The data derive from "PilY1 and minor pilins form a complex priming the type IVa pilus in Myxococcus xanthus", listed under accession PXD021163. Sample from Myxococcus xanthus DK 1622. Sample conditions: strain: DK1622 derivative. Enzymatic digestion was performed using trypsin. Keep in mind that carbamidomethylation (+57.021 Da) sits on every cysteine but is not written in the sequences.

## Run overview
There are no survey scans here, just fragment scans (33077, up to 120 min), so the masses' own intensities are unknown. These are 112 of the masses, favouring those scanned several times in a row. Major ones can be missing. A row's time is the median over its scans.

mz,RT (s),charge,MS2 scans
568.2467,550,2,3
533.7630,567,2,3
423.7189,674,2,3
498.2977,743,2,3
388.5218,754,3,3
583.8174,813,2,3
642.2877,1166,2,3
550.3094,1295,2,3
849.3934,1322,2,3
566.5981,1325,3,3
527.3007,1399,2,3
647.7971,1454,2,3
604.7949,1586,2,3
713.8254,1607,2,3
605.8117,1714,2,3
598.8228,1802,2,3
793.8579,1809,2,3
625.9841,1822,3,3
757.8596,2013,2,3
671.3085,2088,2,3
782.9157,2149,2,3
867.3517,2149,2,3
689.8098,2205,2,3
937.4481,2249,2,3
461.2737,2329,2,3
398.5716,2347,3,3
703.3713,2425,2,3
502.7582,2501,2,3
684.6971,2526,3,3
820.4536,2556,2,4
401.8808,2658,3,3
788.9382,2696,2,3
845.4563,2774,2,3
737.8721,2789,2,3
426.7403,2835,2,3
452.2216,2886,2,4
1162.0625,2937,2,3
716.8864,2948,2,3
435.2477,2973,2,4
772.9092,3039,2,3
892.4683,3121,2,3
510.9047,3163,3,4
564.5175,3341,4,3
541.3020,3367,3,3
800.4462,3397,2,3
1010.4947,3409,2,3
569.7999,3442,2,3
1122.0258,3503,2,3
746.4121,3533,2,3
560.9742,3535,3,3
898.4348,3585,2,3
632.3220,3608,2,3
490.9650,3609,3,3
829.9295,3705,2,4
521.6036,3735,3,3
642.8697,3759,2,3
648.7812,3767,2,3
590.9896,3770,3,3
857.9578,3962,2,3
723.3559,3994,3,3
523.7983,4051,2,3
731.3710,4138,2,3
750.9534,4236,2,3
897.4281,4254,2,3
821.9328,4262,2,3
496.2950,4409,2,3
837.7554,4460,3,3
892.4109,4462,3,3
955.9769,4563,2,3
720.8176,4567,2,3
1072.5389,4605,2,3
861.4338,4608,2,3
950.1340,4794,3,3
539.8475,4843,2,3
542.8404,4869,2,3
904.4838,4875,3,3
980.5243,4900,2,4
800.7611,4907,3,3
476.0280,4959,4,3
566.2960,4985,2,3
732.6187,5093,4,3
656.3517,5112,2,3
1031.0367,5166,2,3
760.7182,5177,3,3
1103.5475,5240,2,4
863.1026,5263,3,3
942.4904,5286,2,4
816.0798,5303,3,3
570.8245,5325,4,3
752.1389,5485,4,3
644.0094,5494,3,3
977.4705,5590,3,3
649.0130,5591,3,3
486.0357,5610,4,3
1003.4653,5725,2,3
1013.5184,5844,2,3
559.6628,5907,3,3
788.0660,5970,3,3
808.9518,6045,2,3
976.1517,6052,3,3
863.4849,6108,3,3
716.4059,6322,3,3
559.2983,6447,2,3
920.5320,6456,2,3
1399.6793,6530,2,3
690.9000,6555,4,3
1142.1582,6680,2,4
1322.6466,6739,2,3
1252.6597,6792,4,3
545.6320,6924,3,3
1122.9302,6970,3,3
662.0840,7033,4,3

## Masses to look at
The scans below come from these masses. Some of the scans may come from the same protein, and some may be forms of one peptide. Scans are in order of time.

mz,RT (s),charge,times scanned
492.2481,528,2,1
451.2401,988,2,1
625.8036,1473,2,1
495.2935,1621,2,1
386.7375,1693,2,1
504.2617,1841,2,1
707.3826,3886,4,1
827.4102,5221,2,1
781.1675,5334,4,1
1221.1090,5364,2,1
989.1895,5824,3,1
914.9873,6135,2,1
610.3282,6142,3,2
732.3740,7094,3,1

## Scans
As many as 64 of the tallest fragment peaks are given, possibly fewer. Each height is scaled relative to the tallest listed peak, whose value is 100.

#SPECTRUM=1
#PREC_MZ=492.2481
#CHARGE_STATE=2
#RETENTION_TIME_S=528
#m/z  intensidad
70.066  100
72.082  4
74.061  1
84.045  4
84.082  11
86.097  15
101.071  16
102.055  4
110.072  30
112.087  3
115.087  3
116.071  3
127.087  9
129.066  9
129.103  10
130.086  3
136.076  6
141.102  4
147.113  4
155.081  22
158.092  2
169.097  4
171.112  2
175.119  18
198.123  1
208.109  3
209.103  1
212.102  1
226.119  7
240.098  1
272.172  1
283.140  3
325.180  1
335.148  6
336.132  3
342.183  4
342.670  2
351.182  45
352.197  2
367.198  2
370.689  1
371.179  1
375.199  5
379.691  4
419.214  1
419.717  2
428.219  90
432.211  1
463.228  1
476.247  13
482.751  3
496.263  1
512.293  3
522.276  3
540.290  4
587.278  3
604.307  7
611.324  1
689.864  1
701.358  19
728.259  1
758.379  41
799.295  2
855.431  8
Ions assigned:
175.12: y1
375.20: y3
476.25: y4
604.31: y5
701.36: y6
351.18: y6²⁺
758.38: y7
379.69: y7²⁺
855.43: y8
428.22: y8²⁺
129.07: b2
226.12: b3
283.14: b4
158.09: y1-NH3
587.28: y5-NH3
342.67: y6-NH3²⁺
370.69: y7-H2O²⁺
371.18: y7-NH3²⁺
419.21: y8-H2O²⁺
208.11: b3-H2O
101.07: a2
198.12: a3
127.09: int PG-CO
141.10: int AP-CO
155.08: int PG
169.10: int AP
70.07: immonium P
74.06: immonium T
84.05: immonium E-H2O
102.06: immonium E
112.09: immonium R-NH3
Assignment: GAPGPQTAER 0.99
From: Non-ribosomal peptide synthase/polyketide synthase (MXAN_4299, Q1D4E9)

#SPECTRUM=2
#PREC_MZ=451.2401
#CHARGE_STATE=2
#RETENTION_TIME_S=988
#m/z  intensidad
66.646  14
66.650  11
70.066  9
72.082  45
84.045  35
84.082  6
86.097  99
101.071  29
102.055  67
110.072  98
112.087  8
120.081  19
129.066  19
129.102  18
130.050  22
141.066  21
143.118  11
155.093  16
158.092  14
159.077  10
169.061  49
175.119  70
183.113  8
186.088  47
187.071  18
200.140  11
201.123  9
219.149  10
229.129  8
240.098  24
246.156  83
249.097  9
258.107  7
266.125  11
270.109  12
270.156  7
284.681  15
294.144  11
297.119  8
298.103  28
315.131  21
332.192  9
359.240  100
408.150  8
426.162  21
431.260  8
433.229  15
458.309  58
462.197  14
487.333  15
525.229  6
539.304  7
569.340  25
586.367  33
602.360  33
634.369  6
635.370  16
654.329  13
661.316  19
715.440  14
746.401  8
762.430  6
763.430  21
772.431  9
Ions assigned:
175.12: y1
246.16: y2
359.24: y3
458.31: y4
586.37: y5
772.43: y7
187.07: b2
158.09: y1-NH3
229.13: y2-NH3
569.34: y5-NH3
169.06: b2-H2O
298.10: b3-H2O
426.16: b4-H2O
525.23: b5-H2O
102.06: a1
159.08: a2
240.10: int EQ-H2O
258.11: int EQ
297.12: int GEQ-H2O
315.13: int GEQ
72.08: immonium V
84.05: immonium E-H2O
86.10: immonium L/I
101.07: immonium Q
112.09: immonium R-NH3
Assignment: EGEQVLAR 0.99
From: Non-ribosomal peptide synthase/polyketide synthase (MXAN_4299, Q1D4E9)

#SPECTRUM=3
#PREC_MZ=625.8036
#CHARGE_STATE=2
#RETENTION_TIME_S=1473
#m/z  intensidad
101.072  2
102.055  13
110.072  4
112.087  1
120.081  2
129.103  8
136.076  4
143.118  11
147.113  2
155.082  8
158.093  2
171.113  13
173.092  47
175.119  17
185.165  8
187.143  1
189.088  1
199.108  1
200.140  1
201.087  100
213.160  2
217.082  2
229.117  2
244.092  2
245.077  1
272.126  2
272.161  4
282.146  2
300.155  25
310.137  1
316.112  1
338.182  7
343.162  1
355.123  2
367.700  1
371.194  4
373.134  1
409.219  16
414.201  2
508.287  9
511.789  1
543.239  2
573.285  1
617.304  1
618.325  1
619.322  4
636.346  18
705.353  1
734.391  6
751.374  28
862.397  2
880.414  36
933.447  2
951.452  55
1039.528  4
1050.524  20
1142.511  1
Ions assigned:
175.12: y1
338.18: y2
409.22: y3
508.29: y4
636.35: y5
751.37: y6
880.41: y7
951.45: y8
1050.52: y9
201.09: b2
300.16: b3
371.19: b4
158.09: y1-NH3
619.32: y5-NH3
862.40: y7-H2O
933.45: y8-H2O
282.15: b3-H2O
173.09: a2
272.16: a3
143.12: int VA-CO
171.11: int VA
217.08: int ED-CO
229.12: int EV
244.09: int DQ
245.08: int ED
316.11: int AED
343.16: int DQV
355.12: int EDQ-H2O
373.13: int EDQ
414.20: int DQVA
101.07: immonium Q
102.06: immonium E
112.09: immonium R-NH3
136.08: immonium Y
Assignment: AEVAEDQVAYR 0.99
From: Non-ribosomal peptide synthase/polyketide synthase (MXAN_4299, Q1D4E9)

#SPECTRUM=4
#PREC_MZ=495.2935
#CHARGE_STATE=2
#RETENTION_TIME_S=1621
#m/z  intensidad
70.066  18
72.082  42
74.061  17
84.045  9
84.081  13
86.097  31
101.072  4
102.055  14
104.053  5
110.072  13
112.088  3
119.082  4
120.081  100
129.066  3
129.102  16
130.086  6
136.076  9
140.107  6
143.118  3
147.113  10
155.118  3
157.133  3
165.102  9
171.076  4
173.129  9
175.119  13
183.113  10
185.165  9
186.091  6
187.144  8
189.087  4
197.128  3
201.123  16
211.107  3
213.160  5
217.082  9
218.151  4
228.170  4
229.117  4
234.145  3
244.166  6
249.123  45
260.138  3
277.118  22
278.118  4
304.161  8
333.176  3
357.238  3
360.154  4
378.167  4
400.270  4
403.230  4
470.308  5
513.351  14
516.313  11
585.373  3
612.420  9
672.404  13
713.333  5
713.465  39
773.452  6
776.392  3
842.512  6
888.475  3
Ions assigned:
147.11: y1
244.17: y2
400.27: y3
513.35: y4
612.42: y5
713.47: y6
357.24: y6²⁺
842.51: y7
277.12: b2
378.17: b3
129.10: y1-H2O
130.09: y1-NH3
360.15: b3-H2O
249.12: a2
173.13: int TV-CO
183.11: int TV-H2O
185.17: int VL-CO
201.12: int TV
213.16: int VL
470.31: int TVLR
70.07: immonium P
72.08: immonium V
74.06: immonium T
84.05: immonium E-H2O
84.08: immonium K-NH3
86.10: immonium L/I
102.06: immonium E
112.09: immonium R-NH3
120.08: immonium F
Assignment: FETVLRPK 0.99
From: Non-ribosomal peptide synthase/polyketide synthase (MXAN_4299, Q1D4E9)

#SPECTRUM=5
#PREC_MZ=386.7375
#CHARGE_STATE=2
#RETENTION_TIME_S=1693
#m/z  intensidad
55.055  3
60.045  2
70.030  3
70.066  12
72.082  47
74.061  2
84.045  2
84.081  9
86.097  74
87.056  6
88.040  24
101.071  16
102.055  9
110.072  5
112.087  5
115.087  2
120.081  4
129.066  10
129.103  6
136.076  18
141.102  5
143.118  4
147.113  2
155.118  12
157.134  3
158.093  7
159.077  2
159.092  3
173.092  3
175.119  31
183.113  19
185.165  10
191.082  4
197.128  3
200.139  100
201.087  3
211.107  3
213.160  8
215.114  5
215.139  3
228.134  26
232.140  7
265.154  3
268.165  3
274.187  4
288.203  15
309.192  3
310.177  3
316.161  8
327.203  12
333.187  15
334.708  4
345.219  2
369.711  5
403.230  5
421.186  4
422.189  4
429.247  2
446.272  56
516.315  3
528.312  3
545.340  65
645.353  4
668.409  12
Ions assigned:
175.12: y1
232.14: y2
333.19: y3
446.27: y4
545.34: y5
228.13: b2
327.20: b3
158.09: y1-NH3
215.11: y2-NH3
316.16: y3-NH3
429.25: y4-NH3
528.31: y5-NH3
211.11: b2-NH3
309.19: b3-H2O
310.18: b3-NH3
87.06: a1
200.14: a2
159.08: int TG
185.17: int LV-CO
197.13: int LT-H2O
213.16: int LV
215.14: int LT
72.08: immonium V
74.06: immonium T
86.10: immonium L/I
112.09: immonium R-NH3
Assignment: NLVLTGR 0.99
From: Non-ribosomal peptide synthase/polyketide synthase (MXAN_4299, Q1D4E9)

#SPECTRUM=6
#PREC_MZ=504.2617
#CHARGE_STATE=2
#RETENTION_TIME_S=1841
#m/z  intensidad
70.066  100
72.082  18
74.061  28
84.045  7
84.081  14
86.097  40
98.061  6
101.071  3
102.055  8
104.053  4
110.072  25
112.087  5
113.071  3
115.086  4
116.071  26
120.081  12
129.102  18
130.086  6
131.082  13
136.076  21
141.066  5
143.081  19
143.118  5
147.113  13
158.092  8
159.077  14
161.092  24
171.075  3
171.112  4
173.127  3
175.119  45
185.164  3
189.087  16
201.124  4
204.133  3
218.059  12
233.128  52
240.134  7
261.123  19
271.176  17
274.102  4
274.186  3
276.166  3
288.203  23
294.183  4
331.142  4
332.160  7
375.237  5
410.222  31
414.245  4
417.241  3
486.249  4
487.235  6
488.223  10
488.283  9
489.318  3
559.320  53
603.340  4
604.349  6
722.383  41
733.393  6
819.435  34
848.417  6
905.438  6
Ions assigned:
175.12: y1
288.20: y2
417.24: y3
488.28: y4
559.32: y5
722.38: y6
819.44: y7
410.22: y7²⁺
189.09: b2
158.09: y1-NH3
271.18: y2-NH3
171.08: b2-H2O
161.09: a2
115.09: int AA-CO
143.08: int AA
233.13: int PY-CO
261.12: int PY
332.16: int PYA
70.07: immonium P
74.06: immonium T
84.05: immonium E-H2O
86.10: immonium L/I
102.06: immonium E
112.09: immonium R-NH3
136.08: immonium Y
Assignment: STPYAAELR 0.99
From: Non-ribosomal peptide synthase/polyketide synthase (MXAN_4299, Q1D4E9)

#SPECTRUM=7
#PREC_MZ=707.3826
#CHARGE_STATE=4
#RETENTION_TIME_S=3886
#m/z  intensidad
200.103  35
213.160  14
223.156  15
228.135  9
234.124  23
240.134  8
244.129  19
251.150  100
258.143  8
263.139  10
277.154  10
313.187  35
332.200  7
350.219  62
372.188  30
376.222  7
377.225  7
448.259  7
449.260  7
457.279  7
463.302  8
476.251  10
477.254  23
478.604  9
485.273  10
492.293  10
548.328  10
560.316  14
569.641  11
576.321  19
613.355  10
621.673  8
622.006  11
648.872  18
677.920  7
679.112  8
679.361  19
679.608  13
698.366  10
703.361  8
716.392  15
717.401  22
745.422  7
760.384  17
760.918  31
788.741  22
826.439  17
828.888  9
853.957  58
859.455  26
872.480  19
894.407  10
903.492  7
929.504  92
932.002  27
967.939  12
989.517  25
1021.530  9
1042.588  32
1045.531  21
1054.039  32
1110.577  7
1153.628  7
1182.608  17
Ions assigned:
560.32: y5
613.36: y11²⁺
648.87: y12²⁺
717.40: y13²⁺
478.60: y13³⁺
760.92: y14²⁺
853.96: y15²⁺
569.64: y15³⁺
903.49: y16²⁺
932.00: y17²⁺
621.67: y17³⁺
989.52: y18²⁺
1054.04: y19²⁺
1110.58: y20²⁺
1182.61: y22²⁺
788.74: y22³⁺
826.44: y23³⁺
859.46: y24³⁺
679.11: y25⁴⁺
251.15: b2
350.22: b3
463.30: b4
1021.53: b10
1045.53: y19-NH3²⁺
223.16: a2
213.16: int VL
240.13: int LGS-H2O
258.14: int LGS
622.01: y17³⁺ isotope
679.36: y25⁴⁺ isotope
679.61: y25⁴⁺ 2nd isotope
Assignment: LHVLGSIEDGVWSHAVVRPVDEAGKR 0.99
From: Non-ribosomal peptide synthase/polyketide synthase (MXAN_4299, Q1D4E9)

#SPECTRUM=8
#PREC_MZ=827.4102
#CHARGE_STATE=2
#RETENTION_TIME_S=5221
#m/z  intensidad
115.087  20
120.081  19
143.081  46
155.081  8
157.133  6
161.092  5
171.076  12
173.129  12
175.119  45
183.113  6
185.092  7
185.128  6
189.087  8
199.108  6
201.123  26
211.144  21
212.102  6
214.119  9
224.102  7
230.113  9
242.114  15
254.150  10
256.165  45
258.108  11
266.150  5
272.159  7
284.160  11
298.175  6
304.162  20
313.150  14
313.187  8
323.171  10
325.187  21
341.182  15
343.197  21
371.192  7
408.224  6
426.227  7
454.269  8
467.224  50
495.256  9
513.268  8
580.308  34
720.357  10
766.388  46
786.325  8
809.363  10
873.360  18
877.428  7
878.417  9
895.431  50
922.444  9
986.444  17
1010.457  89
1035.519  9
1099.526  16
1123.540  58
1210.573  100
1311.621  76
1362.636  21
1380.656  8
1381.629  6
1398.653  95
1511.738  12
Ions assigned:
175.12: y1
304.16: y2
467.22: y3
580.31: y4
766.39: y5
895.43: y6
1010.46: y7
1123.54: y8
1210.57: y9
1311.62: y10
1398.65: y11
1511.74: y12
143.08: b2
256.17: b3
343.20: b4
877.43: y6-H2O
1381.63: y11-NH3
325.19: b4-H2O
513.27: b6-H2O
115.09: a2
157.13: int AL-CO
161.09: int ST-CO
171.08: int ST-H2O
173.13: int LS-CO
183.11: int LS-H2O
185.13: int AL
189.09: int ST
201.12: int LS
254.15: int ALS-H2O
272.16: int ALS
Assignment: AALSTSLDEWLYER 0.99
From: Non-ribosomal peptide synthase/polyketide synthase (MXAN_4299, Q1D4E9)
Another precursor seems to contribute: VNPGSVILSGEM[+15.9949]MFR/2 at m/z 826.91, with b2 214.12, y6 786.33, y7 873.36, y8 986.44, y9 1099.53

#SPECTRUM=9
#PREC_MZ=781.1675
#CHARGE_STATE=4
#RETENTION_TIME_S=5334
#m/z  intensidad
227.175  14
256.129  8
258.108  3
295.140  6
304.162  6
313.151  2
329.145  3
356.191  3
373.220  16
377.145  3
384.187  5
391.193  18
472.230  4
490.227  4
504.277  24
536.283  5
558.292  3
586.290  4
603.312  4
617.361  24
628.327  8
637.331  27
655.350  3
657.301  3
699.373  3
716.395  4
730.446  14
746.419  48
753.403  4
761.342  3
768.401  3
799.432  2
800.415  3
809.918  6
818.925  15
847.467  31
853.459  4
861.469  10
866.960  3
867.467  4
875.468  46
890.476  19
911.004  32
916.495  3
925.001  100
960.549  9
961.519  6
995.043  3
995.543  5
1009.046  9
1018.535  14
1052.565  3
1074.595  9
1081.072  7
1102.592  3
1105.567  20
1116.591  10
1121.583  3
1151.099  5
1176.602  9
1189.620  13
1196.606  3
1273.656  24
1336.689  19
Ions assigned:
304.16: y2
391.19: y3
504.28: y4
617.36: y5
730.45: y6
890.48: y7
961.52: y8
1018.54: y9
1105.57: y10
1176.60: y11
1273.66: y12
637.33: y12²⁺
472.23: b3
753.40: b6
655.35: b11²⁺
768.40: b13²⁺
818.93: b14²⁺
875.47: b15²⁺
925.00: b16²⁺
1009.05: b18²⁺
1081.07: b20²⁺
1116.59: b21²⁺
1196.61: b22²⁺
628.33: y12-H2O²⁺
809.92: b14-H2O²⁺
866.96: b15-NH3²⁺
916.50: b16-NH3²⁺
256.13: int PAS
313.15: int PASG
384.19: int PASGA
867.47: b15-NH3²⁺ isotope
Assignment: RWEPLALEGTRPETLVPASGACLILSER 0.99
From: Non-ribosomal peptide synthase/polyketide synthase (MXAN_4299, Q1D4E9)
Another precursor seems to contribute: ILFDNLTPLYPTR/2 at m/z 781.93, with b2 227.18, y3 373.22, y4 536.28, b5 603.31, b6 716.40, y6 746.42, y7 847.47, y8 960.55, y9 1074.60, y10 1189.62, y11 1336.69

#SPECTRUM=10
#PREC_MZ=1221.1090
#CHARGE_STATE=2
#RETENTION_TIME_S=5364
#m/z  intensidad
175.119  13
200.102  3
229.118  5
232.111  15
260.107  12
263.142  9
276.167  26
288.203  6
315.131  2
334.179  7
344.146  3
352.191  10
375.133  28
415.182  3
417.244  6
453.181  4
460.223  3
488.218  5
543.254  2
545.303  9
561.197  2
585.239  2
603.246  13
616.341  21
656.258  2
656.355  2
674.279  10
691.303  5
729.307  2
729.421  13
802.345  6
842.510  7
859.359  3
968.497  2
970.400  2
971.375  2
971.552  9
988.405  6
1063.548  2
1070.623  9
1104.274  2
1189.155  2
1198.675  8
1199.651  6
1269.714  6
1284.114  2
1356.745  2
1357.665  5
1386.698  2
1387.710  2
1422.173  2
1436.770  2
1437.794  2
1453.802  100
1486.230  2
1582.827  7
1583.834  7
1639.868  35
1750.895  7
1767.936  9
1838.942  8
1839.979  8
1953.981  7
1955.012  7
Ions assigned:
175.12: y1
288.20: y2
417.24: y3
545.30: y4
616.34: y5
729.42: y6
842.51: y7
971.55: y8
1070.62: y9
1198.68: y10
1269.71: y11
1356.75: y12
1453.80: y13
1582.83: y14
1639.87: y15
1767.94: y16
1838.94: y17
1953.98: y18
260.11: b2
375.13: b3
488.22: b4
603.25: b5
674.28: b6
802.35: b7
859.36: b8
988.41: b9
1436.77: y13-NH3
1750.90: y16-NH3
968.50: y18-H2O²⁺
585.24: b5-H2O
970.40: b9-H2O
971.38: b9-NH3
232.11: a2
460.22: a4
200.10: int AQ
229.12: int DL
315.13: int DAQ
344.15: int DLD
415.18: int DLDA
1583.83: y14 isotope
Assignment: CVDLDAQGEPSAQVELLAQEIR 0.99
From: Non-ribosomal peptide synthase/polyketide synthase (MXAN_4299, Q1D4E9)

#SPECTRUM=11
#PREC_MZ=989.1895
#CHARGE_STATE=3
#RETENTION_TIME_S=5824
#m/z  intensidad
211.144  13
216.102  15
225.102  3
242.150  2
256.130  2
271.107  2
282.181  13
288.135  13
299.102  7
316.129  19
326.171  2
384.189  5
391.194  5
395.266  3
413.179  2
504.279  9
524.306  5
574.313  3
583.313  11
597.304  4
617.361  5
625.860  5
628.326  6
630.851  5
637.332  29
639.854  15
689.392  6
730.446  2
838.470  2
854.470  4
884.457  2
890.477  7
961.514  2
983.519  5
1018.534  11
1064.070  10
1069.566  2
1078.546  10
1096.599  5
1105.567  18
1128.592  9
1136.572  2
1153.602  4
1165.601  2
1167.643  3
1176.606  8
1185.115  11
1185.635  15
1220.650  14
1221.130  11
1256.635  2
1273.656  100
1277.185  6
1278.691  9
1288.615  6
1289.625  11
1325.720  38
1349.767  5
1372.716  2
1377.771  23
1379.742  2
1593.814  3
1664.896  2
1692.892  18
Against scan 9, the neutral mass is about 156.09 Da lighter. Recurring here: that scan's y6, y7, y8, y9, y10, y11, y12 and y12²⁺. Shifted by that mass: that scan's b3 to 316.13 (b2 here), b6 to 597.30 (b5 here).
Ions assigned:
391.19: y3
504.28: y4
617.36: y5
730.45: y6
890.48: y7
961.51: y8
1018.53: y9
1105.57: y10
1176.61: y11
1273.66: y12
637.33: y12²⁺
1372.72: y13
1064.07: y20²⁺
1128.59: y21²⁺
1185.12: y22²⁺
1220.65: y23²⁺
1277.19: y24²⁺
1325.72: y25²⁺
316.13: b2
413.18: b3
597.30: b5
1153.60: b10
1593.81: b14
1692.89: b15
1256.64: y12-NH3
628.33: y12-H2O²⁺
1136.57: b10-NH3
288.14: a2
1664.90: a15
983.52: p-NH3³⁺
211.14: int PL
256.13: int PAS
282.18: int PLA
384.19: int PASGA
395.27: int PLAL
524.31: int PLALE
Assignment: WEPLALEGTRPETLVPASGACLILSER 0.99
From: Non-ribosomal peptide synthase/polyketide synthase (MXAN_4299, Q1D4E9)

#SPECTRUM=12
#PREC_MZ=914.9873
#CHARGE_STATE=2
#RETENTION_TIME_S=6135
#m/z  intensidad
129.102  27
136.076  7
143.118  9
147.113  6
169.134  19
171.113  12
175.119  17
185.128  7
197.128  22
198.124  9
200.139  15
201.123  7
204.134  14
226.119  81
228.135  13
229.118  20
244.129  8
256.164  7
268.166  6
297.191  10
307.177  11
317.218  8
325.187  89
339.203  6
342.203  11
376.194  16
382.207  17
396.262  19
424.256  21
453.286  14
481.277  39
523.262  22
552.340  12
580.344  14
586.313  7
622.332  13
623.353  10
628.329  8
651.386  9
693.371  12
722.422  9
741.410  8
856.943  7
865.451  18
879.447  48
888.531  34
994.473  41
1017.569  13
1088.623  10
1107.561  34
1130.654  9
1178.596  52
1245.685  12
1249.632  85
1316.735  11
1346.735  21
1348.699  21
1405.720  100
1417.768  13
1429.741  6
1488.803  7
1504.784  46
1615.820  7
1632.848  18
Ions assigned:
175.12: y1
376.19: y4
523.26: y5
622.33: y6
693.37: y7
879.45: y8
994.47: y9
1107.56: y10
1178.60: y11
1249.63: y12
1348.70: y13
1405.72: y14
1504.78: y15
1632.85: y16
865.45: y17²⁺
197.13: b2
325.19: b3
424.26: b4
481.28: b5
580.34: b6
651.39: b7
722.42: b8
1615.82: y16-NH3
856.94: y17-NH3²⁺
307.18: b3-H2O
169.13: a2
297.19: a3
396.26: a4
143.12: int VA-CO
171.11: int VA
185.13: int AI
198.12: int PQ-CO
200.14: int QV-CO
201.12: int ID-CO
226.12: int PQ
228.14: int QV
229.12: int ID
256.16: int VGV
382.21: int PQVG
Assignment: VPQVGVAAIDWAVFGSGR 0.99
From: Non-ribosomal peptide synthase/polyketide synthase (MXAN_4299, Q1D4E9)

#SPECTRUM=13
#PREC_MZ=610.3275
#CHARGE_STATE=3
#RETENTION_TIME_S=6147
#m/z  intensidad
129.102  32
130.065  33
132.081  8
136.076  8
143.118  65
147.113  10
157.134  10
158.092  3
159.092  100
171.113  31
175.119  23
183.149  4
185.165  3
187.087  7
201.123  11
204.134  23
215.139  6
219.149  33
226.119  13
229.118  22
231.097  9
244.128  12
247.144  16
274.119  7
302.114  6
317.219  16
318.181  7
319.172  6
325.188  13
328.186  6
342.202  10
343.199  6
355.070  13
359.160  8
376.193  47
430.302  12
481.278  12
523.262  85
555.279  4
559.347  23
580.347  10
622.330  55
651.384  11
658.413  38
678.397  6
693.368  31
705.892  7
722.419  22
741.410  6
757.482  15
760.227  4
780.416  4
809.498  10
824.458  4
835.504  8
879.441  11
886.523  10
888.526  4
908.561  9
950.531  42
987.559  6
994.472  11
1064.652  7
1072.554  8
The same neutral mass as scan 12, in a different charge state and at about the same time. Recurring here: that scan's b8, y1, y4, y5, y6, y7, y8 and y9.
Ions assigned:
175.12: y1
319.17: y3
376.19: y4
523.26: y5
622.33: y6
693.37: y7
879.44: y8
994.47: y9
325.19: b3
481.28: b5
580.35: b6
651.38: b7
722.42: b8
835.50: b9
950.53: b10
158.09: y1-NH3
201.12: int ID-CO
219.15: int VF-CO
226.12: int PQ
229.12: int ID
247.14: int VF
274.12: int DW-CO
302.11: int DW
318.18: int AVF
159.09: immonium W
Assignment: VPQVGVAAIDWAVFGSGR 0.99
From: Non-ribosomal peptide synthase/polyketide synthase (MXAN_4299, Q1D4E9)
Another precursor seems to contribute: GLVDKDLTTEVVELLGK/3 at m/z 610.35, with y1 147.11, b2 171.11, y2 204.13, y3 317.22, y4 430.30, y5 559.35, y6 658.41, b7 741.41, y7 757.48, y8 886.52, b10 1072.55

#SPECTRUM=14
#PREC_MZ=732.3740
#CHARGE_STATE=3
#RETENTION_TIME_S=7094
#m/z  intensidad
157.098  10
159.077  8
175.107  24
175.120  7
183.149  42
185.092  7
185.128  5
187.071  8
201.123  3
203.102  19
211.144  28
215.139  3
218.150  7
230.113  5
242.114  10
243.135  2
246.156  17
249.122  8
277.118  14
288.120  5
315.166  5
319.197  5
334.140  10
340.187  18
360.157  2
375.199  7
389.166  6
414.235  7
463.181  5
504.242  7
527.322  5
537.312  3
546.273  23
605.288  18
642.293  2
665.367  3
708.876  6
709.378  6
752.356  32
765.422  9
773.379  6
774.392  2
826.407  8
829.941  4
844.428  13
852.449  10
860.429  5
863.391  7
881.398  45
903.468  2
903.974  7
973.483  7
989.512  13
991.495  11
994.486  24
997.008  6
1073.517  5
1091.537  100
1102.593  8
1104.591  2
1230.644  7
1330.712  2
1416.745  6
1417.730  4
Ions assigned:
175.12: y1
246.16: y2
375.20: y3
504.24: y4
605.29: y5
752.36: y6
881.40: y7
994.49: y8
1091.54: y9
546.27: y9²⁺
185.13: b2
414.24: b4
527.32: b5
773.38: b7
844.43: b8
991.50: b9
1104.59: b10
863.39: y7-H2O
1073.52: y9-H2O
826.41: b8-H2O
973.48: b9-H2O
159.08: int DA-CO
183.15: int IP-CO
187.07: int DA
211.14: int IP
215.14: int LE-CO
230.11: int TQ
243.14: int LE
249.12: int FT
277.12: int EF
334.14: int DAF
340.19: int PLE
360.16: int LMD
Assignment: LATQLMDAFIPLEFTEEAR 0.99
From: Non-ribosomal peptide synthase/polyketide synthase (MXAN_4299, Q1D4E9)

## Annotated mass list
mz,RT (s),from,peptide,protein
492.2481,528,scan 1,GAPGPQTAER,Non-ribosomal peptide synthase/polyketide synthase (Q1D4E9)
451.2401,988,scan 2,EGEQVLAR,Non-ribosomal peptide synthase/polyketide synthase (Q1D4E9)
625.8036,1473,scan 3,AEVAEDQVAYR,Non-ribosomal peptide synthase/polyketide synthase (Q1D4E9)
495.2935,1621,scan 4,FETVLRPK,Non-ribosomal peptide synthase/polyketide synthase (Q1D4E9)
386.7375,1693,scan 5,NLVLTGR,Non-ribosomal peptide synthase/polyketide synthase (Q1D4E9)
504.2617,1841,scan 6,STPYAAELR,Non-ribosomal peptide synthase/polyketide synthase (Q1D4E9)
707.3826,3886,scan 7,LHVLGSIEDGVWSHAVVRPVDEAGKR,Non-ribosomal peptide synthase/polyketide synthase (Q1D4E9)
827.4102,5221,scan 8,AALSTSLDEWLYER,Non-ribosomal peptide synthase/polyketide synthase (Q1D4E9)
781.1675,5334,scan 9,RWEPLALEGTRPETLVPASGACLILSER,Non-ribosomal peptide synthase/polyketide synthase (Q1D4E9)
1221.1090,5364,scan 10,CVDLDAQGEPSAQVELLAQEIR,Non-ribosomal peptide synthase/polyketide synthase (Q1D4E9)
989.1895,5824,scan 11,WEPLALEGTRPETLVPASGACLILSER,Non-ribosomal peptide synthase/polyketide synthase (Q1D4E9)
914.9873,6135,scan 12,VPQVGVAAIDWAVFGSGR,Non-ribosomal peptide synthase/polyketide synthase (Q1D4E9)
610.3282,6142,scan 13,VPQVGVAAIDWAVFGSGR,Non-ribosomal peptide synthase/polyketide synthase (Q1D4E9)
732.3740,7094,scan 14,LATQLMDAFIPLEFTEEAR,Non-ribosomal peptide synthase/polyketide synthase (Q1D4E9)

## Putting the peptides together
- Scans 1, 2, 3, 4, 5, 6, 7, 8, 9, 10, 11, 12, 13 and 14: 13 peptides of Non-ribosomal peptide synthase/polyketide synthase (MXAN_4299, Q1D4E9). These scans cover residues 2219-2226, 2274-2299, 2332-2373, 2521-2542, 2545-2555, 2612-2628, 2689-2696, 2801-2827 and 2922-2940 of its 2973 residues.